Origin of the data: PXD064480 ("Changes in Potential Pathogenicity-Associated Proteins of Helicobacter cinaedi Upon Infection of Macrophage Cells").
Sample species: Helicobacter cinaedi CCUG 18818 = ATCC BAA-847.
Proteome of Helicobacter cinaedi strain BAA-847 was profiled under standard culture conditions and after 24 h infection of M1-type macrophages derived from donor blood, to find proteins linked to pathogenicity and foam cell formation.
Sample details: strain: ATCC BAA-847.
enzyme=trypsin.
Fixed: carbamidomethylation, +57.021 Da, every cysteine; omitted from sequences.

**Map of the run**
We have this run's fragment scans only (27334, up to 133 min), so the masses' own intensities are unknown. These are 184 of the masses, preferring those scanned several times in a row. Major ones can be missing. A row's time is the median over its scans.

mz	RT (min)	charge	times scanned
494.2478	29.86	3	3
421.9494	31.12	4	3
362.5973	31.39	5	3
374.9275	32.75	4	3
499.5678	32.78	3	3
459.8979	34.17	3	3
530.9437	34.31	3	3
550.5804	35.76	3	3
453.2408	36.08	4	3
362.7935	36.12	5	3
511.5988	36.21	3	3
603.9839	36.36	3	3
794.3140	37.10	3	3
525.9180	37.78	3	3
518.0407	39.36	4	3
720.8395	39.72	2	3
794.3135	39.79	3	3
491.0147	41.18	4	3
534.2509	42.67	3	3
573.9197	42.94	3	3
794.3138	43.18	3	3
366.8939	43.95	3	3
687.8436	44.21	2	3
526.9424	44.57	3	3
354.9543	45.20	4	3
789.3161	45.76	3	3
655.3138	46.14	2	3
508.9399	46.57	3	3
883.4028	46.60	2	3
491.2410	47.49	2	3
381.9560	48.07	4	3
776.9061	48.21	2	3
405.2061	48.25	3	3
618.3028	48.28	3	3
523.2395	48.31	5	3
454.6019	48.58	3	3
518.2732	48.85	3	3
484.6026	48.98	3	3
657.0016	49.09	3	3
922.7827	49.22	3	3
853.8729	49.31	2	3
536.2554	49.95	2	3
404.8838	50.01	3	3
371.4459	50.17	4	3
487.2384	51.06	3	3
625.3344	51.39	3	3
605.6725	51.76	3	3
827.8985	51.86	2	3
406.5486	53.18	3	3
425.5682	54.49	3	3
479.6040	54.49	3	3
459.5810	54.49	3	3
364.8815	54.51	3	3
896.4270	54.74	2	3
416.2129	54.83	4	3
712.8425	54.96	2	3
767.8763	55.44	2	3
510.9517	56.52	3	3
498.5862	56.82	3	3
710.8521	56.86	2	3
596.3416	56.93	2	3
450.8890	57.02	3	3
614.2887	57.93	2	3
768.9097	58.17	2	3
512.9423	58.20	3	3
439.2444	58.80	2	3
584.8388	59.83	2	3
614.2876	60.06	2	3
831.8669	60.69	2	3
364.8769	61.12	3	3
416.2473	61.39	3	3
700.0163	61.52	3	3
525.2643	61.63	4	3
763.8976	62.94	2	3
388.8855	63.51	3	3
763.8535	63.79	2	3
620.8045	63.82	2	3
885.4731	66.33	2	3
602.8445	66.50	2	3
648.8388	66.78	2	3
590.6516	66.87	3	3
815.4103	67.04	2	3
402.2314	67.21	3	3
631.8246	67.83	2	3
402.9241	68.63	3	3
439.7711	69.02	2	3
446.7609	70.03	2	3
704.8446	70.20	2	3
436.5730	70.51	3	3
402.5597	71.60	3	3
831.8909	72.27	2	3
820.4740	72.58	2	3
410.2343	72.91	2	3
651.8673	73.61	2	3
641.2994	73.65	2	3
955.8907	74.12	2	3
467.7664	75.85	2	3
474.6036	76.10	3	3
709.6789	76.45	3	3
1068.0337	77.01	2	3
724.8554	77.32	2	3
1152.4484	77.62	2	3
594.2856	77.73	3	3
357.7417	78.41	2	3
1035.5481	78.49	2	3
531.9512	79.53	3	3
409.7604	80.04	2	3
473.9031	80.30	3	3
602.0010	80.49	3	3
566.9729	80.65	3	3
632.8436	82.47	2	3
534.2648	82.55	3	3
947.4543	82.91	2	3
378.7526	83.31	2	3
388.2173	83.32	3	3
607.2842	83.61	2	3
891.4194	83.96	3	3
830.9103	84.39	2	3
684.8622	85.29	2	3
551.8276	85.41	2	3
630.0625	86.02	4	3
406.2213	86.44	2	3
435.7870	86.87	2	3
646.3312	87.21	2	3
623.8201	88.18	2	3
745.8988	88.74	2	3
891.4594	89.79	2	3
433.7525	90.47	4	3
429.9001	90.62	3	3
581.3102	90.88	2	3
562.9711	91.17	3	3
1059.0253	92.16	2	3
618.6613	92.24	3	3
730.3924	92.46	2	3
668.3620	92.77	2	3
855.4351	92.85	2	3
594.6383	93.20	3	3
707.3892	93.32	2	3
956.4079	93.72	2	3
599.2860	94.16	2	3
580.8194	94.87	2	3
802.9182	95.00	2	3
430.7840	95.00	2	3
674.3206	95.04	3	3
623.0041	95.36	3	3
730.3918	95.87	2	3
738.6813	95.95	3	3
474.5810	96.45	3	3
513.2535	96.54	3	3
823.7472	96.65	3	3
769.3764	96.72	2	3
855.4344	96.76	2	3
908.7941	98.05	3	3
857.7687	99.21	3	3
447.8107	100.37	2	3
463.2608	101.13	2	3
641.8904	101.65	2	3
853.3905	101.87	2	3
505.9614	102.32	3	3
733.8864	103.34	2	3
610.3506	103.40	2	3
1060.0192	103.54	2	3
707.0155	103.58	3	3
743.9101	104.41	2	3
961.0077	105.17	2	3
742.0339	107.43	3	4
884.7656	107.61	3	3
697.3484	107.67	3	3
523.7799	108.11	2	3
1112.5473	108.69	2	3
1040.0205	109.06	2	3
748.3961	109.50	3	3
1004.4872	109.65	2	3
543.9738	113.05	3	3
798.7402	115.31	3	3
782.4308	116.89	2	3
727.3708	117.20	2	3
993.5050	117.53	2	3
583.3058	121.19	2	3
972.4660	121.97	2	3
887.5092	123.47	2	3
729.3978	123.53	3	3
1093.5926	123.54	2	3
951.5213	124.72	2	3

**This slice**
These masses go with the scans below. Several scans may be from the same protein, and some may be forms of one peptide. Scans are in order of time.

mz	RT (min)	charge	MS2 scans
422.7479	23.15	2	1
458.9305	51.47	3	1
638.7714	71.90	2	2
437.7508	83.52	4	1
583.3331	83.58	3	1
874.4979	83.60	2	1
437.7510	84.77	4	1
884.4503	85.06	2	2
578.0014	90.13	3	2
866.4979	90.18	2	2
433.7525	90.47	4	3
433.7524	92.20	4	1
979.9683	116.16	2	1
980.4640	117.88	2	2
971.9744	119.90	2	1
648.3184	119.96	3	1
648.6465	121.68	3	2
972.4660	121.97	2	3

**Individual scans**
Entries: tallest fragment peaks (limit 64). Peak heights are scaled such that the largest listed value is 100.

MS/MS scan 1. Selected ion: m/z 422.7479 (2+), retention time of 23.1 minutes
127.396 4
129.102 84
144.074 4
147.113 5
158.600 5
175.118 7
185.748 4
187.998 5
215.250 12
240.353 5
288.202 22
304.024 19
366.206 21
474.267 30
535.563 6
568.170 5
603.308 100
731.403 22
Putative peptide: IKEGEIR - very high
From: DUF6815 domain-containing protein (HCBAA847_0066, A0AAI8MKN8)
Marked peaks:
127.396 4 ?
129.102 84 ?
144.074 4 ?
147.113 5 ?
158.600 5 ?
175.118 7 y1
185.748 4 ?
187.998 5 ?
215.250 12 ?
240.353 5 ?
288.202 22 y2
304.024 19 ?
366.206 21 y6^2+
474.267 30 y4
535.563 6 ?
568.170 5 ?
603.308 100 y5
731.403 22 y6

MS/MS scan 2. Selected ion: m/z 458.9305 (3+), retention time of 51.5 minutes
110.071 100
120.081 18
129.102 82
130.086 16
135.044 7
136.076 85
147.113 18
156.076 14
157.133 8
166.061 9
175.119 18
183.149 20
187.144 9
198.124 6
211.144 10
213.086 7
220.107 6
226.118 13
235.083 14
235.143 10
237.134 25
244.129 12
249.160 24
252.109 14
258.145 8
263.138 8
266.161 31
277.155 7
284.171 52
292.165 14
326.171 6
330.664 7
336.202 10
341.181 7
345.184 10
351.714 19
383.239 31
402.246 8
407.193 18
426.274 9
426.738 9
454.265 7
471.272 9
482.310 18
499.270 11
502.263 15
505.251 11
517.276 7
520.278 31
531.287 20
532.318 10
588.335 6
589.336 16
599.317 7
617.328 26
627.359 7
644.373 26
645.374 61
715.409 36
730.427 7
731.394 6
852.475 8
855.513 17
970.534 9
Putative peptide: LYKDPIYVVHK - very high
From: DUF6815 domain-containing protein (HCBAA847_0066, A0AAI8MKN8)
Marked peaks:
110.071 100 imm H
120.081 18 ?
129.102 82 y1-H2O
130.086 16 y1-NH3
135.044 7 ?
136.076 85 imm Y
147.113 18 y1
156.076 14 ?
157.133 8 ?
166.061 9 ?
175.119 18 ?
183.149 20 int PI-CO
187.144 9 ?
198.124 6 ?
211.144 10 int PI
213.086 7 int DP
220.107 6 ?
226.118 13 ?
235.083 14 ?
235.143 10 int YV-CO
237.134 25 int VH
244.129 12 int KD
249.160 24 a2
252.109 14 ?
258.145 8 ?
263.138 8 int YV
266.161 31 y2-H2O
277.155 7 b2
284.171 52 y2
292.165 14 int YK
326.171 6 int DPI
330.664 7 ?
336.202 10 int VVH
341.181 7 int KDP
345.184 10 ?
351.714 19 ?
383.239 31 y3
402.246 8 ?
407.193 18 int YKD
426.274 9 ?
426.738 9 ?
454.265 7 int KDPI
471.272 9 ?
482.310 18 y4
499.270 11 int YVVH
502.263 15 b4-H2O
505.251 11 ?
517.276 7 ?
520.278 31 b4
531.287 20 ?
532.318 10 ?
588.335 6 ?
589.336 16 a5
599.317 7 b5-H2O
617.328 26 b5
627.359 7 ?
644.373 26 ?
645.374 61 y5
715.409 36 ?
730.427 7 b6
731.394 6 ?
852.475 8 ?
855.513 17 y7
970.534 9 y8

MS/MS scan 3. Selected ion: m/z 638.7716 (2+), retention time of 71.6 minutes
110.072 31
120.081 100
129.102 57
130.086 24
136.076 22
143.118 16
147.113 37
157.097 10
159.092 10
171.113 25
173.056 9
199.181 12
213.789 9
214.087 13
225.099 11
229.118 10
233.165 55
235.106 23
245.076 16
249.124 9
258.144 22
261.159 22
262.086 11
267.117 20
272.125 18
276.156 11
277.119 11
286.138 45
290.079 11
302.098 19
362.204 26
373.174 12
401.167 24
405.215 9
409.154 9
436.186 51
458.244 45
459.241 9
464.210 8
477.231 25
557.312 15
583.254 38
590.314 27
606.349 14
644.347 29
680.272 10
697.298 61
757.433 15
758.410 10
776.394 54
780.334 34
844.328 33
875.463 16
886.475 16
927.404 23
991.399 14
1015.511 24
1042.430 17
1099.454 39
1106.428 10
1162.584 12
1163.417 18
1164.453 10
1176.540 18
Putative peptide: LGDFM(ox)NFCEK - very high
From: DUF6815 domain-containing protein (HCBAA847_0066, A0AAI8MKN8)
Marked peaks:
110.072 31 ?
120.081 100 imm F
129.102 57 y1-H2O
130.086 24 y1-NH3
136.076 22 ?
143.118 16 a2
147.113 37 y1
157.097 10 ?
159.092 10 ?
171.113 25 b2
173.056 9 ?
199.181 12 ?
213.789 9 ?
214.087 13 ?
225.099 11 ?
229.118 10 ?
233.165 55 ?
235.106 23 ?
245.076 16 ?
249.124 9 ?
258.144 22 a3
261.159 22 ?
262.086 11 ?
267.117 20 ?
272.125 18 ?
276.156 11 y2
277.119 11 ?
286.138 45 b3
290.079 11 ?
302.098 19 ?
362.204 26 ?
373.174 12 ?
401.167 24 ?
405.215 9 ?
409.154 9 int FM(ox)N
436.186 51 y3
458.244 45 ?
459.241 9 ?
464.210 8 ?
477.231 25 ?
557.312 15 ?
583.254 38 y4
590.314 27 ?
606.349 14 ?
644.347 29 ?
680.272 10 y5-NH3
697.298 61 y5
757.433 15 ?
758.410 10 ?
776.394 54 ?
780.334 34 y6-CH4SO
844.328 33 y6
875.463 16 ?
886.475 16 ?
927.404 23 y7-CH4SO
991.399 14 y7
1015.511 24 ?
1042.430 17 y8-CH4SO
1099.454 39 y9-CH4SO
1106.428 10 y8
1162.584 12 ?
1163.417 18 ?
1164.453 10 ?
1176.540 18 ?
Further peaks fit a co-eluting peptide: VGDEVWLDSQK [z=2] - 157.097 b2 | 272.125 b3 | 362.204 y3 | 401.167 b4 | 477.231 y4 | 590.314 y5 | 776.394 y6 | 875.463 y7

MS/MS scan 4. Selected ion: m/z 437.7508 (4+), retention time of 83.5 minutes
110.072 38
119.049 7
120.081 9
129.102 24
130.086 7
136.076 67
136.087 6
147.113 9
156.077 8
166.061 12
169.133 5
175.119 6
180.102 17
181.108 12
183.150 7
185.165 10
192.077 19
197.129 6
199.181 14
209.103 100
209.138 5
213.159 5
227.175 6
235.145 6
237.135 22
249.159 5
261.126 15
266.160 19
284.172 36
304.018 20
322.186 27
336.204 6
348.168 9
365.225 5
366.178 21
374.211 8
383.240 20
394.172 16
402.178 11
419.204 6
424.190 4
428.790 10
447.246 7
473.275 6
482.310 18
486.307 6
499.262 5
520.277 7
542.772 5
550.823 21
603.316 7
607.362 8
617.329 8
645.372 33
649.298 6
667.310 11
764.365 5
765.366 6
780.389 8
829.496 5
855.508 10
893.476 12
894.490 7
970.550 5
Against scan 2, the neutral mass is about 373.20 Da heavier. The peaks in common include scan 2's y1, y2, y3, y4, y5 and y7. Moved by the same mass: scan 2's b4 to 893.476 (b7 here).
Putative peptide: ILM(ox)LYKDPIYVVHK - very high
From: DUF6815 domain-containing protein (HCBAA847_0066, A0AAI8MKN8)
Marked peaks:
110.072 38 imm H
119.049 7 ?
120.081 9 ?
129.102 24 y1-H2O
130.086 7 y1-NH3
136.076 67 imm Y
136.087 6 ?
147.113 9 y1
156.077 8 ?
166.061 12 ?
169.133 5 ?
175.119 6 ?
180.102 17 ?
181.108 12 ?
183.150 7 ?
185.165 10 ?
192.077 19 ?
197.129 6 ?
199.181 14 a2
209.103 100 ?
209.138 5 ?
213.159 5 ?
227.175 6 b2
235.145 6 ?
237.135 22 ?
249.159 5 ?
261.126 15 ?
266.160 19 y2-H2O
284.172 36 y2
304.018 20 ?
322.186 27 ?
336.204 6 int VVH
348.168 9 ?
365.225 5 ?
366.178 21 ?
374.211 8 b3
383.240 20 y3
394.172 16 ?
402.178 11 ?
419.204 6 ?
424.190 4 int M(ox)LY
428.790 10 ?
447.246 7 b7^2+
473.275 6 int PIYV
482.310 18 y4
486.307 6 ?
499.262 5 ?
520.277 7 int LYKD
542.772 5 ?
550.823 21 ?
603.316 7 ?
607.362 8 ?
617.329 8 ?
645.372 33 y5
649.298 6 ?
667.310 11 ?
764.365 5 ?
765.366 6 ?
780.389 8 ?
829.496 5 ?
855.508 10 y7
893.476 12 b7
894.490 7 ?
970.550 5 ?

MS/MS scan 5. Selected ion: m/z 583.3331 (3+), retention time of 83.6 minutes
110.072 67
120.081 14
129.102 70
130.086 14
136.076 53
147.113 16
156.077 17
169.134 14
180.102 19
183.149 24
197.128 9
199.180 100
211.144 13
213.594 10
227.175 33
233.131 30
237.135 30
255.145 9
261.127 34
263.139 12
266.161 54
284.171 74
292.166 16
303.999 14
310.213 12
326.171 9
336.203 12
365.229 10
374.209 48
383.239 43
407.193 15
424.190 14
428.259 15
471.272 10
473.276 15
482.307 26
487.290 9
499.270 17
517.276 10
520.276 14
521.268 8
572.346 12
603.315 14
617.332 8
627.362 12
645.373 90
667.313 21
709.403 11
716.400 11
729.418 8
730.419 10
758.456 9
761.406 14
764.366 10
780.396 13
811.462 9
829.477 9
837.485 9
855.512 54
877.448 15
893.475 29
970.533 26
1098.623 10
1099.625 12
Same neutral mass as scan 4, at another charge and at about the same time. Shared peaks include scan 4's b3, b7, y1, y2, y3, y4, y5 and y7.
Putative peptide: ILM(ox)LYKDPIYVVHK - very high
From: DUF6815 domain-containing protein (HCBAA847_0066, A0AAI8MKN8)
Marked peaks:
110.072 67 imm H
120.081 14 ?
129.102 70 y1-H2O
130.086 14 y1-NH3
136.076 53 imm Y
147.113 16 y1
156.077 17 ?
169.134 14 ?
180.102 19 ?
183.149 24 int PI-CO
197.128 9 ?
199.180 100 a2
211.144 13 int PI
213.594 10 ?
227.175 33 b2
233.131 30 int LM(ox)-CO
237.135 30 int VH
255.145 9 ?
261.127 34 int LM(ox)
263.139 12 int YV
266.161 54 y2-H2O
284.171 74 y2
292.166 16 int YK
303.999 14 ?
310.213 12 b3-CH4SO
326.171 9 int DPI
336.203 12 int VVH
365.229 10 y3-H2O
374.209 48 b3
383.239 43 y3
407.193 15 int YKD
424.190 14 int M(ox)LY
428.259 15 y7^2+
471.272 10 ?
473.276 15 int PIYV
482.307 26 y4
487.290 9 b4
499.270 17 ?
517.276 10 ?
520.276 14 int LYKD
521.268 8 ?
572.346 12 int PIYVV
603.315 14 ?
617.332 8 ?
627.362 12 ?
645.373 90 y5
667.313 21 ?
709.403 11 int PIYVVH
716.400 11 ?
729.418 8 ?
730.419 10 ?
758.456 9 y6
761.406 14 y12^2+
764.366 10 ?
780.396 13 ?
811.462 9 ?
829.477 9 b7-CH4SO
837.485 9 ?
855.512 54 y7
877.448 15 ?
893.475 29 b7
970.533 26 y8
1098.623 10 y9
1099.625 12 y9 iso1

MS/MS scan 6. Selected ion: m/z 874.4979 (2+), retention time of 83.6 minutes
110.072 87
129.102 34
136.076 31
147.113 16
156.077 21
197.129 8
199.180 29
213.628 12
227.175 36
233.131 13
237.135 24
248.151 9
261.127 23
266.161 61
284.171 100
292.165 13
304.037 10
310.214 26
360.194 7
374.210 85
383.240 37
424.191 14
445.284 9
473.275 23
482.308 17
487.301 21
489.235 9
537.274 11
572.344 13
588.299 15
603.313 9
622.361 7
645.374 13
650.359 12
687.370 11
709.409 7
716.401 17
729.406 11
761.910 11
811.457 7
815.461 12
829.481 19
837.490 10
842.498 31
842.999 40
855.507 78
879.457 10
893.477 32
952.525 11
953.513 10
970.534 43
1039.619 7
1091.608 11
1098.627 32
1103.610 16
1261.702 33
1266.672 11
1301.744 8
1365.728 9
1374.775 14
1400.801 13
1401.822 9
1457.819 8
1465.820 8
Same neutral mass as scan 5, in a different charge state and at about the same time. The peaks in common include that scan's y1, y2, y3, y4, y5, y7, y8 and y9.
Putative peptide: ILM(ox)LYKDPIYVVHK - very high
From: DUF6815 domain-containing protein (HCBAA847_0066, A0AAI8MKN8)
Marked peaks:
110.072 87 imm H
129.102 34 y1-H2O
136.076 31 imm Y
147.113 16 y1
156.077 21 ?
197.129 8 ?
199.180 29 a2
213.628 12 ?
227.175 36 b2
233.131 13 int LM(ox)-CO
237.135 24 int VH
248.151 9 ?
261.127 23 int LM(ox)
266.161 61 y2-H2O
284.171 100 y2
292.165 13 int YK
304.037 10 ?
310.214 26 b3-CH4SO
360.194 7 ?
374.210 85 b3
383.240 37 y3
424.191 14 int M(ox)LY
445.284 9 ?
473.275 23 int PIYV
482.308 17 y4
487.301 21 b4
489.235 9 int DPIY
537.274 11 int LM(ox)LY
572.344 13 int PIYVV
588.299 15 ?
603.313 9 ?
622.361 7 a5
645.374 13 y5
650.359 12 b5
687.370 11 ?
709.409 7 ?
716.401 17 ?
729.406 11 ?
761.910 11 ?
811.457 7 ?
815.461 12 ?
829.481 19 b7-CH4SO
837.490 10 ?
842.498 31 p-CH4SO^2+
842.999 40 p-CH4SO^2+ iso1
855.507 78 y7
879.457 10 ?
893.477 32 b7
952.525 11 y8-H2O
953.513 10 y8-NH3
970.534 43 y8
1039.619 7 b9-CH4SO
1091.608 11 ?
1098.627 32 y9
1103.610 16 b9
1261.702 33 y10
1266.672 11 b10
1301.744 8 b11-CH4SO
1365.728 9 ?
1374.775 14 y11
1400.801 13 ?
1401.822 9 ?
1457.819 8 y12-CH4SO
1465.820 8 ?

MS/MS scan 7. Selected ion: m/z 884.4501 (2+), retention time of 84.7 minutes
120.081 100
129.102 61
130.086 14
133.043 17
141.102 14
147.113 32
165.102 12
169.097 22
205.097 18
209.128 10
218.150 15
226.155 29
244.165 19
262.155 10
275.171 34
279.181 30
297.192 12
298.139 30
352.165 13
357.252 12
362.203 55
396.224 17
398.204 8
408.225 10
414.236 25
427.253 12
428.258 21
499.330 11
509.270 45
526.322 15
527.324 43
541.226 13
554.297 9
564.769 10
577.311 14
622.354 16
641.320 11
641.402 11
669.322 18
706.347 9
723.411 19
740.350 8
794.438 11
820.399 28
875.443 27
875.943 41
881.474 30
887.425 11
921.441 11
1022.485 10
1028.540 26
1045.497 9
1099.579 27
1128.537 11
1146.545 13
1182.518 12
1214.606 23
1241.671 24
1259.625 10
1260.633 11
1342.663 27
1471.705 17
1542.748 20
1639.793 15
Putative peptide: KPAEGADAFSATLFSGAK - very high
From: DUF6815 domain-containing protein (HCBAA847_0066, A0AAI8MKN8)
Marked peaks:
120.081 100 imm F
129.102 61 y1-H2O
130.086 14 y1-NH3
133.043 17 ?
141.102 14 int PA-CO
147.113 32 y1
165.102 12 ?
169.097 22 int PA
205.097 18 ?
209.128 10 b2-NH3
218.150 15 y2
226.155 29 b2
244.165 19 ?
262.155 10 ?
275.171 34 y3
279.181 30 b3-H2O
297.192 12 b3
298.139 30 int PAE
352.165 13 ?
357.252 12 ?
362.203 55 y4
396.224 17 ?
398.204 8 ?
408.225 10 b4-H2O
414.236 25 ?
427.253 12 ?
428.258 21 ?
499.330 11 ?
509.270 45 y5
526.322 15 ?
527.324 43 ?
541.226 13 int PAEGAD
554.297 9 b6
564.769 10 b12-H2O^2+
577.311 14 ?
622.354 16 y6
641.320 11 ?
641.402 11 ?
669.322 18 b7
706.347 9 ?
723.411 19 ?
740.350 8 b8
794.438 11 y8
820.399 28 y17^2+
875.443 27 p-H2O^2+
875.943 41 p-NH3^2+
881.474 30 y9
887.425 11 b9
921.441 11 ?
1022.485 10 ?
1028.540 26 y10
1045.497 9 b11
1099.579 27 y11
1128.537 11 b12-H2O
1146.545 13 b12
1182.518 12 ?
1214.606 23 y12
1241.671 24 ?
1259.625 10 b13
1260.633 11 b13 iso1
1342.663 27 y14
1471.705 17 y15
1542.748 20 y16
1639.793 15 y17

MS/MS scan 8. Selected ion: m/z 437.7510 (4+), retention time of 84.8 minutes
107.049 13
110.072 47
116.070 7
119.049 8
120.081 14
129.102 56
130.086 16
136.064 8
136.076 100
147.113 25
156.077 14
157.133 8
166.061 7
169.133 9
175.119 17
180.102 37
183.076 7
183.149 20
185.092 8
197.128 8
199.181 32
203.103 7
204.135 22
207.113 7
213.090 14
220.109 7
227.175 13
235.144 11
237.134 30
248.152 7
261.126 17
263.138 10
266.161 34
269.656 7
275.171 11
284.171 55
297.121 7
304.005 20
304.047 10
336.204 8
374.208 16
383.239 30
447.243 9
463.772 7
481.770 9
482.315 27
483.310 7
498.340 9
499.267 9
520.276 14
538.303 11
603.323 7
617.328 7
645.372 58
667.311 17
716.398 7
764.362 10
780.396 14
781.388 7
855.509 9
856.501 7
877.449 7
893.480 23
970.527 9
The same precursor as scan 4. Recurring here: scan 4's b7, b7^2+, y1, y2, y3, y4, y5 and y7.
Putative peptide: ILM(ox)LYKDPIYVVHK - very high
From: DUF6815 domain-containing protein (HCBAA847_0066, A0AAI8MKN8)
Marked peaks:
107.049 13 ?
110.072 47 imm H
116.070 7 ?
119.049 8 ?
120.081 14 ?
129.102 56 y1-H2O
130.086 16 y1-NH3
136.064 8 ?
136.076 100 imm Y
147.113 25 y1
156.077 14 ?
157.133 8 ?
166.061 7 ?
169.133 9 ?
175.119 17 ?
180.102 37 ?
183.076 7 ?
183.149 20 ?
185.092 8 ?
197.128 8 ?
199.181 32 a2
203.103 7 ?
204.135 22 ?
207.113 7 ?
213.090 14 ?
220.109 7 ?
227.175 13 b2
235.144 11 int YV-CO
237.134 30 int VH
248.152 7 ?
261.126 17 int LM(ox)
263.138 10 int YV
266.161 34 y2-H2O
269.656 7 ?
275.171 11 ?
284.171 55 y2
297.121 7 ?
304.005 20 ?
304.047 10 ?
336.204 8 int VVH
374.208 16 b3
383.239 30 y3
447.243 9 b7^2+
463.772 7 ?
481.770 9 ?
482.315 27 y4
483.310 7 ?
498.340 9 ?
499.267 9 int YVVH
520.276 14 int LYKD
538.303 11 ?
603.323 7 ?
617.328 7 ?
645.372 58 y5
667.311 17 ?
716.398 7 ?
764.362 10 ?
780.396 14 ?
781.388 7 ?
855.509 9 y7
856.501 7 ?
877.449 7 ?
893.480 23 b7
970.527 9 y8

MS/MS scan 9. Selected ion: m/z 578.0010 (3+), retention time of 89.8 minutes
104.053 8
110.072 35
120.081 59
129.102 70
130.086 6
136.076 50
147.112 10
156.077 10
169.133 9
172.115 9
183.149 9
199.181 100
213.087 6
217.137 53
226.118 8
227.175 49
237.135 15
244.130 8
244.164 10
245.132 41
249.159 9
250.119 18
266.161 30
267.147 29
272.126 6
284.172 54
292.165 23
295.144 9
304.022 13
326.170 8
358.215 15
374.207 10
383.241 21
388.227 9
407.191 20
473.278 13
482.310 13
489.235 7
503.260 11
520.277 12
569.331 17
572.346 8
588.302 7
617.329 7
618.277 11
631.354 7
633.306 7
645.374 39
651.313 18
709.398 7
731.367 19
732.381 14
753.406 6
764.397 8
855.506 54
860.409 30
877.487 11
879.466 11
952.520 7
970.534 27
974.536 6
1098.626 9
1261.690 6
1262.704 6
Against scan 4, this peptide measures about 15.99 Da lighter. Recurring here: scan 4's b2, y1, y2, y3, y4, y5 and y7. Shifted by that mass: that scan's b3 to 358.215, b7 to 877.487.
Putative peptide: ILMLYKDPIYVVHK - very high
From: DUF6815 domain-containing protein (HCBAA847_0066, A0AAI8MKN8)
Marked peaks:
104.053 8 imm M
110.072 35 imm H
120.081 59 ?
129.102 70 y1-H2O
130.086 6 y1-NH3
136.076 50 imm Y
147.112 10 y1
156.077 10 ?
169.133 9 ?
172.115 9 ?
183.149 9 ?
199.181 100 a2
213.087 6 int DP
217.137 53 int LM-CO
226.118 8 ?
227.175 49 b2
237.135 15 int VH
244.130 8 int KD
244.164 10 ?
245.132 41 int LM
249.159 9 ?
250.119 18 ?
266.161 30 y2-H2O
267.147 29 y2-NH3
272.126 6 ?
284.172 54 y2
292.165 23 int YK
295.144 9 ?
304.022 13 ?
326.170 8 int DPI
358.215 15 b3
374.207 10 int PIY
383.241 21 y3
388.227 9 ?
407.191 20 int YKD
473.278 13 int PIYV
482.310 13 y4
489.235 7 int DPIY
503.260 11 ?
520.277 12 int LYKD
569.331 17 ?
572.346 8 int PIYVV
588.302 7 ?
617.329 7 b10-NH3^2+
618.277 11 ?
631.354 7 y10^2+
633.306 7 ?
645.374 39 y5
651.313 18 ?
709.398 7 int PIYVVH
731.367 19 ?
732.381 14 ?
753.406 6 y12^2+
764.397 8 ?
855.506 54 y7
860.409 30 ?
877.487 11 b7
879.466 11 ?
952.520 7 y8-H2O
970.534 27 y8
974.536 6 b8
1098.626 9 y9
1261.690 6 y10
1262.704 6 y10 iso1
Further peaks fit a co-eluting peptide: FFELDDVNR [z=2] - 295.144 b2 | 388.227 y3 | 503.260 y4 | 731.367 y6 | 860.409 y7

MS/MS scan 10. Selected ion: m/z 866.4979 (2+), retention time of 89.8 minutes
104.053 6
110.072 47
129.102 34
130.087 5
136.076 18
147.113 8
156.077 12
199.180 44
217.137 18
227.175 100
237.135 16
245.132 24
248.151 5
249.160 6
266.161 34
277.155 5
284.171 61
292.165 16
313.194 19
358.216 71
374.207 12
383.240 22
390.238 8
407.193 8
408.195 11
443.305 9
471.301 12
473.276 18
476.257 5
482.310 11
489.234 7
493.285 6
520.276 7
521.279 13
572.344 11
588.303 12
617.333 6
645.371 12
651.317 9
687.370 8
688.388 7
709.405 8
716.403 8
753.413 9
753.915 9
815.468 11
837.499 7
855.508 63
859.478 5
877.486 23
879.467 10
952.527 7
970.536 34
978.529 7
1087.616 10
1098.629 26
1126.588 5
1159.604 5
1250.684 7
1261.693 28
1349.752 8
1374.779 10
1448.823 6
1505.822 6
Same neutral mass as scan 9, at another charge and at about the same time. Recurring here: that scan's y3, y4, y5, y7, y8, y9, y10 and y12^2+.
Putative peptide: ILMLYKDPIYVVHK - very high
From: DUF6815 domain-containing protein (HCBAA847_0066, A0AAI8MKN8)
Marked peaks:
104.053 6 imm M
110.072 47 imm H
129.102 34 y1-H2O
130.087 5 y1-NH3
136.076 18 imm Y
147.113 8 y1
156.077 12 ?
199.180 44 a2
217.137 18 int LM-CO
227.175 100 b2
237.135 16 int VH
245.132 24 int LM
248.151 5 ?
249.160 6 int LY-CO
266.161 34 y2-H2O
277.155 5 int LY
284.171 61 y2
292.165 16 int YK
313.194 19 ?
358.216 71 b3
374.207 12 int PIY
383.240 22 y3
390.238 8 ?
407.193 8 int YKD
408.195 11 int MLY
443.305 9 a4
471.301 12 b4
473.276 18 int PIYV
476.257 5 ?
482.310 11 y4
489.234 7 int DPIY
493.285 6 ?
520.276 7 int LYKD
521.279 13 int LMLY
572.344 11 int PIYVV
588.303 12 ?
617.333 6 b10-NH3^2+
645.371 12 y5
651.317 9 ?
687.370 8 ?
688.388 7 ?
709.405 8 int PIYVVH
716.403 8 b12-NH3^2+
753.413 9 y12^2+
753.915 9 y12^2+ iso1
815.468 11 ?
837.499 7 ?
855.508 63 y7
859.478 5 b7-H2O
877.486 23 b7
879.467 10 ?
952.527 7 y8-H2O
970.536 34 y8
978.529 7 ?
1087.616 10 b9
1098.629 26 y9
1126.588 5 ?
1159.604 5 ?
1250.684 7 b10
1261.693 28 y10
1349.752 8 b11
1374.779 10 y11
1448.823 6 b12
1505.822 6 y12

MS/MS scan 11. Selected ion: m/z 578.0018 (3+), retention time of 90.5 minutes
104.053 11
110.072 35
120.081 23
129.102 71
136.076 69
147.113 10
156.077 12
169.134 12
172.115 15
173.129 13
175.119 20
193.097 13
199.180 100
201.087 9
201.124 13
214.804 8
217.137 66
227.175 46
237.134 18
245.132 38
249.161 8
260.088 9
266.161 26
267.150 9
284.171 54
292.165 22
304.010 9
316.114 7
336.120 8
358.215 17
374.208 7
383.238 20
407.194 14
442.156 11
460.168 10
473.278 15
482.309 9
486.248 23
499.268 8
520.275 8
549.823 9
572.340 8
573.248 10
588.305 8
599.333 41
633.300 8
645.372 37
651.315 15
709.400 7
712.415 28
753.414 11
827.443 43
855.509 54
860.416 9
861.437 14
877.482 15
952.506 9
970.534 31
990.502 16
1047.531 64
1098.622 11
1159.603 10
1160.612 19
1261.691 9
The same neutral mass as scan 10, at another charge. The peaks in common include that scan's y3, y4, y5, y7, y8, y9, y10 and y12^2+.
Putative peptide: ILMLYKDPIYVVHK - very high
From: DUF6815 domain-containing protein (HCBAA847_0066, A0AAI8MKN8)
Marked peaks:
104.053 11 imm M
110.072 35 imm H
120.081 23 ?
129.102 71 y1-H2O
136.076 69 imm Y
147.113 10 y1
156.077 12 ?
169.134 12 ?
172.115 15 ?
173.129 13 ?
175.119 20 ?
193.097 13 ?
199.180 100 a2
201.087 9 ?
201.124 13 ?
214.804 8 ?
217.137 66 int LM-CO
227.175 46 b2
237.134 18 int VH
245.132 38 int LM
249.161 8 ?
260.088 9 ?
266.161 26 y2-H2O
267.150 9 ?
284.171 54 y2
292.165 22 int YK
304.010 9 ?
316.114 7 ?
336.120 8 ?
358.215 17 b3
374.208 7 int PIY
383.238 20 y3
407.194 14 int YKD
442.156 11 ?
460.168 10 ?
473.278 15 int PIYV
482.309 9 y4
486.248 23 ?
499.268 8 int YVVH
520.275 8 int LYKD
549.823 9 y9^2+
572.340 8 int PIYVV
573.248 10 ?
588.305 8 ?
599.333 41 ?
633.300 8 ?
645.372 37 y5
651.315 15 ?
709.400 7 int PIYVVH
712.415 28 ?
753.414 11 y12^2+
827.443 43 ?
855.509 54 y7
860.416 9 ?
861.437 14 ?
877.482 15 b7
952.506 9 ?
970.534 31 y8
990.502 16 ?
1047.531 64 ?
1098.622 11 y9
1159.603 10 ?
1160.612 19 ?
1261.691 9 y10

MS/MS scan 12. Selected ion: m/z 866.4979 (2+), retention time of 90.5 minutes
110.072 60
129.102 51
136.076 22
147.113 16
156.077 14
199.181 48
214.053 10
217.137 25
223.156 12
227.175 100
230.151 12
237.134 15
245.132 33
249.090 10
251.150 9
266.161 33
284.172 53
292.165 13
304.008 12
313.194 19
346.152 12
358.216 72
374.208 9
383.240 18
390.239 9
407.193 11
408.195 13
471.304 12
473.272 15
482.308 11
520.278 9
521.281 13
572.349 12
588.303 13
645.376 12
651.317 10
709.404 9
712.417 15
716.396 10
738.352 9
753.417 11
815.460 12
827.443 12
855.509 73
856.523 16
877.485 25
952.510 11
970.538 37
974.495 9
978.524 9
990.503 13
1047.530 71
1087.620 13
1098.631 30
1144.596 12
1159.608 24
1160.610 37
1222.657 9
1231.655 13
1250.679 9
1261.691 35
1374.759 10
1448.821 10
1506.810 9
The same precursor as scan 10. Recurring here: that scan's y3, y4, y5, y7, y8, y9, y10 and y12^2+.
Putative peptide: ILMLYKDPIYVVHK - very high
From: DUF6815 domain-containing protein (HCBAA847_0066, A0AAI8MKN8)
Marked peaks:
110.072 60 imm H
129.102 51 y1-H2O
136.076 22 imm Y
147.113 16 y1
156.077 14 ?
199.181 48 a2
214.053 10 ?
217.137 25 int LM-CO
223.156 12 ?
227.175 100 b2
230.151 12 ?
237.134 15 int VH
245.132 33 int LM
249.090 10 ?
251.150 9 ?
266.161 33 y2-H2O
284.172 53 y2
292.165 13 int YK
304.008 12 ?
313.194 19 ?
346.152 12 ?
358.216 72 b3
374.208 9 int PIY
383.240 18 y3
390.239 9 ?
407.193 11 int YKD
408.195 13 int MLY
471.304 12 b4
473.272 15 int PIYV
482.308 11 y4
520.278 9 int LYKD
521.281 13 int LMLY
572.349 12 ?
588.303 13 ?
645.376 12 y5
651.317 10 ?
709.404 9 int PIYVVH
712.417 15 ?
716.396 10 b12-NH3^2+
738.352 9 ?
753.417 11 y12^2+
815.460 12 ?
827.443 12 ?
855.509 73 y7
856.523 16 ?
877.485 25 b7
952.510 11 ?
970.538 37 y8
974.495 9 ?
978.524 9 ?
990.503 13 ?
1047.530 71 ?
1087.620 13 b9
1098.631 30 y9
1144.596 12 ?
1159.608 24 ?
1160.610 37 ?
1222.657 9 ?
1231.655 13 ?
1250.679 9 b10
1261.691 35 y10
1374.759 10 ?
1448.821 10 b12
1506.810 9 ?

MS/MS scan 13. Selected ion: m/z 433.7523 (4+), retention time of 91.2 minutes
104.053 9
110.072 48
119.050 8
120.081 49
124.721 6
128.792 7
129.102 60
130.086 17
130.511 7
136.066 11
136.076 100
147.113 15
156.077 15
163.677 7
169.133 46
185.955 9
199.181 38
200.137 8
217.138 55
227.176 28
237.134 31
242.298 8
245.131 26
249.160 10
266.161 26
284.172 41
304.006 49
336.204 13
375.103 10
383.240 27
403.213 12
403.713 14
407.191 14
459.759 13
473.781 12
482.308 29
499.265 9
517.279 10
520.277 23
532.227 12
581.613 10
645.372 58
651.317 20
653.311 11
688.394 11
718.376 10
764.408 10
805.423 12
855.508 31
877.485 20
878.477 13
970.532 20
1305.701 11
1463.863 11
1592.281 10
Same neutral mass as scan 9, in a different charge state. Recurring here: that scan's b7, y1, y2, y3, y4, y5, y7 and y8.
Putative peptide: ILMLYKDPIYVVHK - very high
From: DUF6815 domain-containing protein (HCBAA847_0066, A0AAI8MKN8)
Marked peaks:
104.053 9 imm M
110.072 48 imm H
119.050 8 ?
120.081 49 ?
124.721 6 ?
128.792 7 ?
129.102 60 y1-H2O
130.086 17 y1-NH3
130.511 7 ?
136.066 11 ?
136.076 100 imm Y
147.113 15 y1
156.077 15 ?
163.677 7 ?
169.133 46 ?
185.955 9 ?
199.181 38 a2
200.137 8 ?
217.138 55 int LM-CO
227.176 28 b2
237.134 31 int VH
242.298 8 ?
245.131 26 int LM
249.160 10 ?
266.161 26 y2-H2O
284.172 41 y2
304.006 49 ?
336.204 13 int VVH
375.103 10 ?
383.240 27 y3
403.213 12 ?
403.713 14 ?
407.191 14 int YKD
459.759 13 ?
473.781 12 ?
482.308 29 y4
499.265 9 int YVVH
517.279 10 ?
520.277 23 int LYKD
532.227 12 ?
581.613 10 ?
645.372 58 y5
651.317 20 ?
653.311 11 ?
688.394 11 ?
718.376 10 ?
764.408 10 ?
805.423 12 ?
855.508 31 y7
877.485 20 b7
878.477 13 ?
970.532 20 y8
1305.701 11 ?
1463.863 11 ?
1592.281 10 ?

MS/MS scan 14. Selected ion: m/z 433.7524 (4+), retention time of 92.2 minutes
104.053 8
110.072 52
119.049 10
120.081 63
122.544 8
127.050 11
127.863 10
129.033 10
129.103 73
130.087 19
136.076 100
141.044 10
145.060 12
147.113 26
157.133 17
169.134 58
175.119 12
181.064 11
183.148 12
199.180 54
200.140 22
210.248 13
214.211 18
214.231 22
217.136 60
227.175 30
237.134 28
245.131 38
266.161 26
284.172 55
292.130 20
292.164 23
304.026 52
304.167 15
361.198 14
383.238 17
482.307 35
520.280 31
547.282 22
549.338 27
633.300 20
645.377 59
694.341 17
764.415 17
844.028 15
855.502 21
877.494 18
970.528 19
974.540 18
Same precursor as scan 13. Shared peaks include scan 13's b7, y1, y2, y3, y4, y5, y7 and y8.
Putative peptide: ILMLYKDPIYVVHK - very high
From: DUF6815 domain-containing protein (HCBAA847_0066, A0AAI8MKN8)
Marked peaks:
104.053 8 imm M
110.072 52 imm H
119.049 10 ?
120.081 63 ?
122.544 8 ?
127.050 11 ?
127.863 10 ?
129.033 10 ?
129.103 73 y1-H2O
130.087 19 y1-NH3
136.076 100 imm Y
141.044 10 ?
145.060 12 ?
147.113 26 y1
157.133 17 ?
169.134 58 ?
175.119 12 ?
181.064 11 ?
183.148 12 ?
199.180 54 a2
200.140 22 ?
210.248 13 ?
214.211 18 ?
214.231 22 ?
217.136 60 ?
227.175 30 b2
237.134 28 ?
245.131 38 ?
266.161 26 y2-H2O
284.172 55 y2
292.130 20 ?
292.164 23 ?
304.026 52 ?
304.167 15 ?
361.198 14 ?
383.238 17 y3
482.307 35 y4
520.280 31 int LYKD
547.282 22 ?
549.338 27 ?
633.300 20 ?
645.377 59 y5
694.341 17 ?
764.415 17 ?
844.028 15 ?
855.502 21 y7
877.494 18 b7
970.528 19 y8
974.540 18 b8

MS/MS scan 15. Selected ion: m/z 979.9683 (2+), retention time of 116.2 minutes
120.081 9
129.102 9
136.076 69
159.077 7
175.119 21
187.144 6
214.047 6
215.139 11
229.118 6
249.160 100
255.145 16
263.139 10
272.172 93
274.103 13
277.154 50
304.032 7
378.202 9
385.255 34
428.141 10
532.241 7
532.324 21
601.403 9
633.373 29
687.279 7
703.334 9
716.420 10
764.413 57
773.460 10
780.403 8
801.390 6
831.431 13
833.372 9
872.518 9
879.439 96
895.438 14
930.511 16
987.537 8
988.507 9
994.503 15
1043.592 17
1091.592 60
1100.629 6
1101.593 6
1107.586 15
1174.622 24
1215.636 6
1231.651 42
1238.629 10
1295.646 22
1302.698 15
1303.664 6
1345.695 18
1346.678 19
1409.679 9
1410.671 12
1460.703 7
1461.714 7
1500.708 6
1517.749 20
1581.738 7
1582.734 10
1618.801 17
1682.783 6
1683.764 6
Putative peptide: YLTGDNGMLVDM(ox)TFLPR - moderate or YLTGDNGM(ox)LVDMTFLPR - very low
From: DUF6815 domain-containing protein (HCBAA847_0066, A0AAI8MKN8)
Marked peaks (first sequence):
120.081 9 imm F
129.102 9 ?
136.076 69 imm Y
159.077 7 int TG
175.119 21 y1
187.144 6 int LT-CO
214.047 6 ?
215.139 11 int LT
229.118 6 ?
249.160 100 a2
255.145 16 y2-NH3
263.139 10 ?
272.172 93 y2
274.103 13 int TGD
277.154 50 b2
304.032 7 ?
378.202 9 b3
385.255 34 y3
428.141 10 ?
532.241 7 b5-H2O
532.324 21 y4
601.403 9 ?
633.373 29 y5
687.279 7 ?
703.334 9 ?
716.420 10 ?
764.413 57 ?
773.460 10 ?
780.403 8 y6
801.390 6 ?
831.431 13 y7-CH4SO
833.372 9 ?
872.518 9 ?
879.439 96 ?
895.438 14 y7
930.511 16 ?
987.537 8 ?
988.507 9 ?
994.503 15 y8
1043.592 17 y9-CH4SO
1091.592 60 ?
1100.629 6 ?
1101.593 6 ?
1107.586 15 y9
1174.622 24 y10-CH4SO
1215.636 6 ?
1231.651 42 y11-CH4SO
1238.629 10 y10
1295.646 22 y11
1302.698 15 ?
1303.664 6 ?
1345.695 18 y12-CH4SO
1346.678 19 ?
1409.679 9 y12
1410.671 12 y12 iso1
1460.703 7 ?
1461.714 7 ?
1500.708 6 ?
1517.749 20 y14-CH4SO
1581.738 7 y14
1582.734 10 y14 iso1
1618.801 17 ?
1682.783 6 y15
1683.764 6 ?

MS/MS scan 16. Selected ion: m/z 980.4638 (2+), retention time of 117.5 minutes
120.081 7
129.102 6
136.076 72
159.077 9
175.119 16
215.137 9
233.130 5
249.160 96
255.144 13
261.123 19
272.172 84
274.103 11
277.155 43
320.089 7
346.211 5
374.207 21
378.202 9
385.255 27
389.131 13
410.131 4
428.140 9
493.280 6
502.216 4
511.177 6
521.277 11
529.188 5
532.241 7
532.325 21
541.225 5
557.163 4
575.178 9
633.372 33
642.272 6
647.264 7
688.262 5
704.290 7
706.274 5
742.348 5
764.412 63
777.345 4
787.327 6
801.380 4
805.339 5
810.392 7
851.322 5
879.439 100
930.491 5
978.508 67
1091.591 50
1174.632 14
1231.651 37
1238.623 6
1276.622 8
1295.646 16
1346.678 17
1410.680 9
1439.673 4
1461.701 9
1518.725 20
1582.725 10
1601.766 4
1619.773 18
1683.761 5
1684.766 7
Putative peptide: YLTGDN(deam)GM(ox)LVDMTFLPR - very high
From: DUF6815 domain-containing protein (HCBAA847_0066, A0AAI8MKN8)
Marked peaks:
120.081 7 imm F
129.102 6 ?
136.076 72 imm Y
159.077 9 int TG
175.119 16 y1
215.137 9 int LT
233.130 5 ?
249.160 96 a2
255.144 13 y2-NH3
261.123 19 ?
272.172 84 y2
274.103 11 int TGD
277.155 43 b2
320.089 7 int N(deam)GM(ox)
346.211 5 ?
374.207 21 ?
378.202 9 b3
385.255 27 y3
389.131 13 int TGDN(deam)
410.131 4 ?
428.140 9 ?
493.280 6 ?
502.216 4 ?
511.177 6 ?
521.277 11 ?
529.188 5 ?
532.241 7 b5-H2O
532.325 21 y4
541.225 5 ?
557.163 4 ?
575.178 9 ?
633.372 33 y5
642.272 6 ?
647.264 7 b6-H2O
688.262 5 ?
704.290 7 b7-H2O
706.274 5 ?
742.348 5 ?
764.412 63 y6
777.345 4 ?
787.327 6 ?
801.380 4 ?
805.339 5 b8-CH4SO
810.392 7 ?
851.322 5 b8-H2O
879.439 100 y7
930.491 5 ?
978.508 67 y8
1091.591 50 y9
1174.632 14 y10-CH4SO
1231.651 37 y11-CH4SO
1238.623 6 y10
1276.622 8 ?
1295.646 16 y11
1346.678 17 y12-CH4SO
1410.680 9 y12
1439.673 4 ?
1461.701 9 y13-CH4SO
1518.725 20 y14-CH4SO
1582.725 10 y14
1601.766 4 ?
1619.773 18 y15-CH4SO
1683.761 5 y15
1684.766 7 y15 iso1

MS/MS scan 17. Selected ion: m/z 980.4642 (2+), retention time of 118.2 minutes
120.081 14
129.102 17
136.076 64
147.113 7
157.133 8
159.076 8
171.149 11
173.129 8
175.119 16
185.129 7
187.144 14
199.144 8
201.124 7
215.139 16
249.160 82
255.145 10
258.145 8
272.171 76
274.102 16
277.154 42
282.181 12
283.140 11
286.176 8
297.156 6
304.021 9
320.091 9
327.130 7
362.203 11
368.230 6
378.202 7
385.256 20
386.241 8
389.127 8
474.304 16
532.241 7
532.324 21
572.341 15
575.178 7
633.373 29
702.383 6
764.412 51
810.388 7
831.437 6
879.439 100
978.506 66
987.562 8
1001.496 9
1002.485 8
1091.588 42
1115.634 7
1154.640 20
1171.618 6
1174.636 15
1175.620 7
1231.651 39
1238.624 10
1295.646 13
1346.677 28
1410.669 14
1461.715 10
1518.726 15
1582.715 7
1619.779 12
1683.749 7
The same precursor as scan 16. Recurring here: that scan's y6, y7, y8, y9, y10, y11, y12 and y14.
Putative peptide: YLTGDN(deam)GM(ox)LVDMTFLPR - very high
From: DUF6815 domain-containing protein (HCBAA847_0066, A0AAI8MKN8)
Marked peaks:
120.081 14 imm F
129.102 17 ?
136.076 64 imm Y
147.113 7 ?
157.133 8 ?
159.076 8 int TG
171.149 11 ?
173.129 8 ?
175.119 16 y1
185.129 7 ?
187.144 14 int LT-CO
199.144 8 ?
201.124 7 ?
215.139 16 int LT
249.160 82 a2
255.145 10 y2-NH3
258.145 8 ?
272.171 76 y2
274.102 16 int TGD
277.154 42 b2
282.181 12 ?
283.140 11 ?
286.176 8 ?
297.156 6 ?
304.021 9 ?
320.091 9 int N(deam)GM(ox)
327.130 7 ?
362.203 11 ?
368.230 6 y3-NH3
378.202 7 b3
385.256 20 y3
386.241 8 ?
389.127 8 int TGDN(deam)
474.304 16 ?
532.241 7 b5-H2O
532.324 21 y4
572.341 15 ?
575.178 7 ?
633.373 29 y5
702.383 6 ?
764.412 51 y6
810.388 7 ?
831.437 6 ?
879.439 100 y7
978.506 66 y8
987.562 8 ?
1001.496 9 ?
1002.485 8 ?
1091.588 42 y9
1115.634 7 ?
1154.640 20 ?
1171.618 6 ?
1174.636 15 ?
1175.620 7 ?
1231.651 39 y11-CH4SO
1238.624 10 y10
1295.646 13 y11
1346.677 28 y12-CH4SO
1410.669 14 y12
1461.715 10 ?
1518.726 15 y14-CH4SO
1582.715 7 y14
1619.779 12 y15-CH4SO
1683.749 7 ?

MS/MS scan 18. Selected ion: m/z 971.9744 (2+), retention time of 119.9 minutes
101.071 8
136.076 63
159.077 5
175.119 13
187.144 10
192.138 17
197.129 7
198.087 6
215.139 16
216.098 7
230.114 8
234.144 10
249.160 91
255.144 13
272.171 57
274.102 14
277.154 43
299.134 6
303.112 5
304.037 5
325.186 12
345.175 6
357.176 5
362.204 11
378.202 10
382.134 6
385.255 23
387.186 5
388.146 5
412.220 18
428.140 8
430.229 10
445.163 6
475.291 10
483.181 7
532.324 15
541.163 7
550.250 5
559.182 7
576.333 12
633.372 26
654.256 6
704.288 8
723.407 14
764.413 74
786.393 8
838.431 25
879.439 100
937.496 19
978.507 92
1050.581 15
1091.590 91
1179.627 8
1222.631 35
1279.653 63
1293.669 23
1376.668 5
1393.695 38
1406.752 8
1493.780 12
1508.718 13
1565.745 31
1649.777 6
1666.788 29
Relative to scan 16, the neutral mass is about 16.98 Da lighter. Recurring here: scan 16's y2, y3, y4, y5, y6, y7, y8 and y9. Moved by the same mass: that scan's y12 to 1393.695, y14 to 1565.745, y15 to 1666.788.
Putative peptide: YLTGDNGMLVDMTFLPR - very high
From: DUF6815 domain-containing protein (HCBAA847_0066, A0AAI8MKN8)
Marked peaks:
101.071 8 ?
136.076 63 imm Y
159.077 5 int TG
175.119 13 y1
187.144 10 int LT-CO
192.138 17 ?
197.129 7 int LT-H2O
198.087 6 ?
215.139 16 int LT
216.098 7 ?
230.114 8 ?
234.144 10 ?
249.160 91 a2
255.144 13 y2-NH3
272.171 57 y2
274.102 14 int TGD
277.154 43 b2
299.134 6 ?
303.112 5 int NGM
304.037 5 ?
325.186 12 ?
345.175 6 ?
357.176 5 ?
362.204 11 ?
378.202 10 b3
382.134 6 ?
385.255 23 y3
387.186 5 int LTGD
388.146 5 int TGDN
412.220 18 ?
428.140 8 ?
430.229 10 ?
445.163 6 ?
475.291 10 ?
483.181 7 ?
532.324 15 y4
541.163 7 ?
550.250 5 b5
559.182 7 ?
576.333 12 ?
633.372 26 y5
654.256 6 ?
704.288 8 b7-NH3
723.407 14 ?
764.413 74 y6
786.393 8 ?
838.431 25 ?
879.439 100 y7
937.496 19 ?
978.507 92 y8
1050.581 15 ?
1091.590 91 y9
1179.627 8 ?
1222.631 35 y10
1279.653 63 y11
1293.669 23 ?
1376.668 5 y12-NH3
1393.695 38 y12
1406.752 8 ?
1493.780 12 ?
1508.718 13 y13
1565.745 31 y14
1649.777 6 y15-NH3
1666.788 29 y15

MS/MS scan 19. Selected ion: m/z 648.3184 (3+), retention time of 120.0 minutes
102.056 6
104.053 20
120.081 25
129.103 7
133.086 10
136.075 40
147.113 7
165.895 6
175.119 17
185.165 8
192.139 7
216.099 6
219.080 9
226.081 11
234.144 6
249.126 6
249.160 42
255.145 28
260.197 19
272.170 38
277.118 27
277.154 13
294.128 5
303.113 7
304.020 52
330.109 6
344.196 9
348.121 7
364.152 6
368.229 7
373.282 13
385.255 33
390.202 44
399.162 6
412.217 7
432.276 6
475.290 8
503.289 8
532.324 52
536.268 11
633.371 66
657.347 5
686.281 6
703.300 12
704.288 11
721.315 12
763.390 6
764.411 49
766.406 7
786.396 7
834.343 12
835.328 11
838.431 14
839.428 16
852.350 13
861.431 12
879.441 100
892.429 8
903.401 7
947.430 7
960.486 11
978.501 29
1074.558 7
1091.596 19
Same neutral mass as scan 18, in a different charge state and at about the same time. Shared peaks include that scan's y2, y3, y4, y5, y6, y7, y8 and y9.
Putative peptide: YLTGDNGMLVDMTFLPR - very high
From: DUF6815 domain-containing protein (HCBAA847_0066, A0AAI8MKN8)
Marked peaks:
102.056 6 ?
104.053 20 imm M
120.081 25 imm F
129.103 7 ?
133.086 10 ?
136.075 40 imm Y
147.113 7 ?
165.895 6 ?
175.119 17 y1
185.165 8 ?
192.139 7 ?
216.099 6 ?
219.080 9 ?
226.081 11 ?
234.144 6 ?
249.126 6 ?
249.160 42 a2
255.145 28 y2-NH3
260.197 19 ?
272.170 38 y2
277.118 27 ?
277.154 13 b2
294.128 5 ?
303.113 7 int NGM
304.020 52 ?
330.109 6 int DMT-H2O
344.196 9 ?
348.121 7 int DMT
364.152 6 ?
368.229 7 y3-NH3
373.282 13 ?
385.255 33 y3
390.202 44 ?
399.162 6 ?
412.217 7 ?
432.276 6 ?
475.290 8 ?
503.289 8 ?
532.324 52 y4
536.268 11 ?
633.371 66 y5
657.347 5 ?
686.281 6 ?
703.300 12 b7-H2O
704.288 11 b7-NH3
721.315 12 b7
763.390 6 ?
764.411 49 y6
766.406 7 ?
786.396 7 ?
834.343 12 b8-H2O
835.328 11 b8-NH3
838.431 14 ?
839.428 16 ?
852.350 13 b8
861.431 12 y7-H2O
879.441 100 y7
892.429 8 ?
903.401 7 ?
947.430 7 b9-H2O
960.486 11 ?
978.501 29 y8
1074.558 7 y9-NH3
1091.596 19 y9

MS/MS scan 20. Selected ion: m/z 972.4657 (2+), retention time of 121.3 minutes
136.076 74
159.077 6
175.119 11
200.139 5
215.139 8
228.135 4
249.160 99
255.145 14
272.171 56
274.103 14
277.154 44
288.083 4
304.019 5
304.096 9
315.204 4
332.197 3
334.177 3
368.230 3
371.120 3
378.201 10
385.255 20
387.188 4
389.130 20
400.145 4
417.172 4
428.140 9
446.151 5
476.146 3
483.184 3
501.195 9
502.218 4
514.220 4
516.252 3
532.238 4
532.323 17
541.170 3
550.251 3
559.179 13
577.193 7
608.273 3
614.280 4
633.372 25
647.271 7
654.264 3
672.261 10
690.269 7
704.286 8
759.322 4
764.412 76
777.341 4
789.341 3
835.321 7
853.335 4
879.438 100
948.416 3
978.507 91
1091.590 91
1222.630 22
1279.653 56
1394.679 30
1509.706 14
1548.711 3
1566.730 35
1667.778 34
Compared with scan 18, the neutral mass is about 0.98 Da heavier. Recurring here: scan 18's y4, y5, y6, y7, y8, y9, y10 and y11. Moved by the same mass: that scan's y12 to 1394.679, y13 to 1509.706, y14 to 1566.730, y15 to 1667.778.
Putative peptide: YLTGDN(deam)GMLVDMTFLPR - very high
From: DUF6815 domain-containing protein (HCBAA847_0066, A0AAI8MKN8)
Marked peaks:
136.076 74 imm Y
159.077 6 int TG
175.119 11 y1
200.139 5 ?
215.139 8 int LT
228.135 4 ?
249.160 99 a2
255.145 14 y2-NH3
272.171 56 y2
274.103 14 int TGD
277.154 44 b2
288.083 4 int GDN(deam)
304.019 5 ?
304.096 9 int N(deam)GM
315.204 4 ?
332.197 3 ?
334.177 3 ?
368.230 3 y3-NH3
371.120 3 ?
378.201 10 b3
385.255 20 y3
387.188 4 int LTGD
389.130 20 int TGDN(deam)
400.145 4 ?
417.172 4 ?
428.140 9 ?
446.151 5 ?
476.146 3 ?
483.184 3 ?
501.195 9 ?
502.218 4 ?
514.220 4 ?
516.252 3 ?
532.238 4 b5-H2O
532.323 17 y4
541.170 3 ?
550.251 3 b5
559.179 13 ?
577.193 7 ?
608.273 3 ?
614.280 4 ?
633.372 25 y5
647.271 7 b6-H2O
654.264 3 ?
672.261 10 ?
690.269 7 ?
704.286 8 b7-H2O
759.322 4 ?
764.412 76 y6
777.341 4 ?
789.341 3 ?
835.321 7 b8-H2O
853.335 4 b8
879.438 100 y7
948.416 3 b9-H2O
978.507 91 y8
1091.590 91 y9
1222.630 22 y10
1279.653 56 y11
1394.679 30 y12
1509.706 14 y13
1548.711 3 y14-H2O
1566.730 35 y14
1667.778 34 y15

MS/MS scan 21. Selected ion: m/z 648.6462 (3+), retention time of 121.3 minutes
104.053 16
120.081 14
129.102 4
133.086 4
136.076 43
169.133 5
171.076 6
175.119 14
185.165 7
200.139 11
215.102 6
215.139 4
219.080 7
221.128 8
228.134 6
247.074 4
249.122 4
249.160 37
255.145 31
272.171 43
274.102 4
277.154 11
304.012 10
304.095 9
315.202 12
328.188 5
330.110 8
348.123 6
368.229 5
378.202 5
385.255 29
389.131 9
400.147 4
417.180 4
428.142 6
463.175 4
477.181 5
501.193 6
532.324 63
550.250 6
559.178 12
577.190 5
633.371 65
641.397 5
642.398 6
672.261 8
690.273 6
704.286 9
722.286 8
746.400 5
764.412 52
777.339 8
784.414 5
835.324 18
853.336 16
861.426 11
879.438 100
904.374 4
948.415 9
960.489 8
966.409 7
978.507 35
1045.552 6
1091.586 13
The same neutral mass as scan 20, at another charge and at about the same time. Shared peaks include that scan's y2, y3, y4, y5, y6, y7, y8 and y9.
Putative peptide: YLTGDN(deam)GMLVDMTFLPR - high
From: DUF6815 domain-containing protein (HCBAA847_0066, A0AAI8MKN8)
Marked peaks:
104.053 16 imm M
120.081 14 imm F
129.102 4 ?
133.086 4 ?
136.076 43 imm Y
169.133 5 ?
171.076 6 ?
175.119 14 y1
185.165 7 ?
200.139 11 ?
215.102 6 int VD
215.139 4 int LT
219.080 7 int DM-CO
221.128 8 int TF-CO
228.134 6 ?
247.074 4 int DM
249.122 4 int TF
249.160 37 a2
255.145 31 y2-NH3
272.171 43 y2
274.102 4 int TGD
277.154 11 b2
304.012 10 ?
304.095 9 int N(deam)GM
315.202 12 ?
328.188 5 int LVD
330.110 8 int DMT-H2O
348.123 6 int DMT
368.229 5 y3-NH3
378.202 5 b3
385.255 29 y3
389.131 9 int TGDN(deam)
400.147 4 ?
417.180 4 int N(deam)GML
428.142 6 ?
463.175 4 ?
477.181 5 ?
501.193 6 ?
532.324 63 y4
550.250 6 b5
559.178 12 ?
577.190 5 ?
633.371 65 y5
641.397 5 ?
642.398 6 ?
672.261 8 ?
690.273 6 ?
704.286 9 b7-H2O
722.286 8 ?
746.400 5 y6-H2O
764.412 52 y6
777.339 8 ?
784.414 5 ?
835.324 18 b8-H2O
853.336 16 b8
861.426 11 y7-H2O
879.438 100 y7
904.374 4 ?
948.415 9 b9-H2O
960.489 8 y8-H2O
966.409 7 ?
978.507 35 y8
1045.552 6 ?
1091.586 13 y9

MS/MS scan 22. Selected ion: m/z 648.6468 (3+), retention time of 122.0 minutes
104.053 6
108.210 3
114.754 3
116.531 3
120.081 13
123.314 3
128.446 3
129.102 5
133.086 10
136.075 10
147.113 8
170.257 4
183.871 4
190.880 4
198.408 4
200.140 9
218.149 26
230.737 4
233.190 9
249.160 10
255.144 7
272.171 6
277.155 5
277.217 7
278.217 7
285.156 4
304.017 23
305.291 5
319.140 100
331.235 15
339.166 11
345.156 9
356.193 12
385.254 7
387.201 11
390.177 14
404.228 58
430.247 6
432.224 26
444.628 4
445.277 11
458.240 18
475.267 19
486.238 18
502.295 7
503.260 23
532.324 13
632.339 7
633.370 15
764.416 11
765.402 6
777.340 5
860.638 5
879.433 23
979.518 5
The same neutral mass as scan 20, at another charge. Recurring here: scan 20's b2, y2, y3, y4, y5, y6 and y7.
Putative peptide: YLTGDN(deam)GMLVDMTFLPR - high
From: DUF6815 domain-containing protein (HCBAA847_0066, A0AAI8MKN8)
Marked peaks:
104.053 6 imm M
108.210 3 ?
114.754 3 ?
116.531 3 ?
120.081 13 imm F
123.314 3 ?
128.446 3 ?
129.102 5 ?
133.086 10 ?
136.075 10 imm Y
147.113 8 ?
170.257 4 ?
183.871 4 ?
190.880 4 ?
198.408 4 ?
200.140 9 ?
218.149 26 ?
230.737 4 ?
233.190 9 ?
249.160 10 a2
255.144 7 y2-NH3
272.171 6 y2
277.155 5 b2
277.217 7 ?
278.217 7 ?
285.156 4 ?
304.017 23 ?
305.291 5 ?
319.140 100 ?
331.235 15 ?
339.166 11 ?
345.156 9 ?
356.193 12 ?
385.254 7 y3
387.201 11 ?
390.177 14 ?
404.228 58 ?
430.247 6 ?
432.224 26 ?
444.628 4 ?
445.277 11 ?
458.240 18 ?
475.267 19 ?
486.238 18 ?
502.295 7 ?
503.260 23 ?
532.324 13 y4
632.339 7 ?
633.370 15 y5
764.416 11 y6
765.402 6 ?
777.340 5 ?
860.638 5 ?
879.433 23 y7
979.518 5 ?

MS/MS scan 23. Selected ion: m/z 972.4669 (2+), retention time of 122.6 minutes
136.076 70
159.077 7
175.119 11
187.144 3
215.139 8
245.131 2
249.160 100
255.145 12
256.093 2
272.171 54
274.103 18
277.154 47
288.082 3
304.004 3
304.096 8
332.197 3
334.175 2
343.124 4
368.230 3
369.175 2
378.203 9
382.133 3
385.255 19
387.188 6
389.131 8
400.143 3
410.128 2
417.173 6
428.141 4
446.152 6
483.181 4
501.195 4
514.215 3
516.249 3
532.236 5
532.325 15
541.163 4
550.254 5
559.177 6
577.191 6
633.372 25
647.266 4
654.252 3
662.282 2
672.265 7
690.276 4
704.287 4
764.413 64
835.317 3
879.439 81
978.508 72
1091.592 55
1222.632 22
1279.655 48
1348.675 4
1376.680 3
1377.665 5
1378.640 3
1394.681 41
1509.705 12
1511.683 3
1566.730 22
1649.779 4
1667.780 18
Same neutral mass as scan 22, at another charge. Shared peaks include that scan's b2, y2, y3, y4, y5, y6 and y7.
Putative peptide: YLTGDN(deam)GMLVDMTFLPR - very high
From: DUF6815 domain-containing protein (HCBAA847_0066, A0AAI8MKN8)
Marked peaks:
136.076 70 imm Y
159.077 7 int TG
175.119 11 y1
187.144 3 int LT-CO
215.139 8 int LT
245.131 2 int ML
249.160 100 a2
255.145 12 y2-NH3
256.093 2 int TGD-H2O
272.171 54 y2
274.103 18 int TGD
277.154 47 b2
288.082 3 int GDN(deam)
304.004 3 ?
304.096 8 int N(deam)GM
332.197 3 ?
334.175 2 ?
343.124 4 ?
368.230 3 y3-NH3
369.175 2 ?
378.203 9 b3
382.133 3 ?
385.255 19 y3
387.188 6 int LTGD
389.131 8 int TGDN(deam)
400.143 3 ?
410.128 2 ?
417.173 6 ?
428.141 4 ?
446.152 6 ?
483.181 4 ?
501.195 4 ?
514.215 3 ?
516.249 3 ?
532.236 5 b5-H2O
532.325 15 y4
541.163 4 ?
550.254 5 b5
559.177 6 ?
577.191 6 ?
633.372 25 y5
647.266 4 b6-H2O
654.252 3 ?
662.282 2 ?
672.265 7 ?
690.276 4 ?
704.287 4 b7-H2O
764.413 64 y6
835.317 3 ?
879.439 81 y7
978.508 72 y8
1091.592 55 y9
1222.632 22 y10
1279.655 48 y11
1348.675 4 ?
1376.680 3 y12-H2O
1377.665 5 y12-NH3
1378.640 3 ?
1394.681 41 y12
1509.705 12 y13
1511.683 3 ?
1566.730 22 y14
1649.779 4 y15-H2O
1667.780 18 y15

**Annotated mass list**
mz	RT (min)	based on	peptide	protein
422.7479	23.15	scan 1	IKEGEIR	DUF6815 domain-containing protein (A0AAI8MKN8)
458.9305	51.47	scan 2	LYKDPIYVVHK	DUF6815 domain-containing protein (A0AAI8MKN8)
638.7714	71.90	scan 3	LGDFM(ox)NFCEK	DUF6815 domain-containing protein (A0AAI8MKN8)
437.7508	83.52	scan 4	ILM(ox)LYKDPIYVVHK	DUF6815 domain-containing protein (A0AAI8MKN8)
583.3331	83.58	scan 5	ILM(ox)LYKDPIYVVHK	DUF6815 domain-containing protein (A0AAI8MKN8)
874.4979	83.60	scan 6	ILM(ox)LYKDPIYVVHK	DUF6815 domain-containing protein (A0AAI8MKN8)
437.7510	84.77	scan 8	ILM(ox)LYKDPIYVVHK	DUF6815 domain-containing protein (A0AAI8MKN8)
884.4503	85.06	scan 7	KPAEGADAFSATLFSGAK	DUF6815 domain-containing protein (A0AAI8MKN8)
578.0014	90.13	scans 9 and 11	ILMLYKDPIYVVHK	DUF6815 domain-containing protein (A0AAI8MKN8)
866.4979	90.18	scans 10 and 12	ILMLYKDPIYVVHK	DUF6815 domain-containing protein (A0AAI8MKN8)
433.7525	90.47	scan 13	ILMLYKDPIYVVHK	DUF6815 domain-containing protein (A0AAI8MKN8)
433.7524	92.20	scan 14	ILMLYKDPIYVVHK	DUF6815 domain-containing protein (A0AAI8MKN8)
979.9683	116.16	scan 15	YLTGDNGMLVDM(ox)TFLPR (site uncertain)	DUF6815 domain-containing protein (A0AAI8MKN8)
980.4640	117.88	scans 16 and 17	YLTGDN(deam)GM(ox)LVDMTFLPR	DUF6815 domain-containing protein (A0AAI8MKN8)
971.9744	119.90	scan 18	YLTGDNGMLVDMTFLPR	DUF6815 domain-containing protein (A0AAI8MKN8)
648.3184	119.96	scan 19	YLTGDNGMLVDMTFLPR	DUF6815 domain-containing protein (A0AAI8MKN8)
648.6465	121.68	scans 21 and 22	YLTGDN(deam)GMLVDMTFLPR	DUF6815 domain-containing protein (A0AAI8MKN8)
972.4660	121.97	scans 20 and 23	YLTGDN(deam)GMLVDMTFLPR	DUF6815 domain-containing protein (A0AAI8MKN8)

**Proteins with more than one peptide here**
- Scans 1, 2, 3, 4, 5, 6, 7, 8, 9, 10, 11, 12, 13, 14, 15, 16, 17, 18, 19, 20, 21, 22 and 23: 6 peptides of DUF6815 domain-containing protein (HCBAA847_0066, A0AAI8MKN8). These scans cover residues 216-281 of its 372 residues.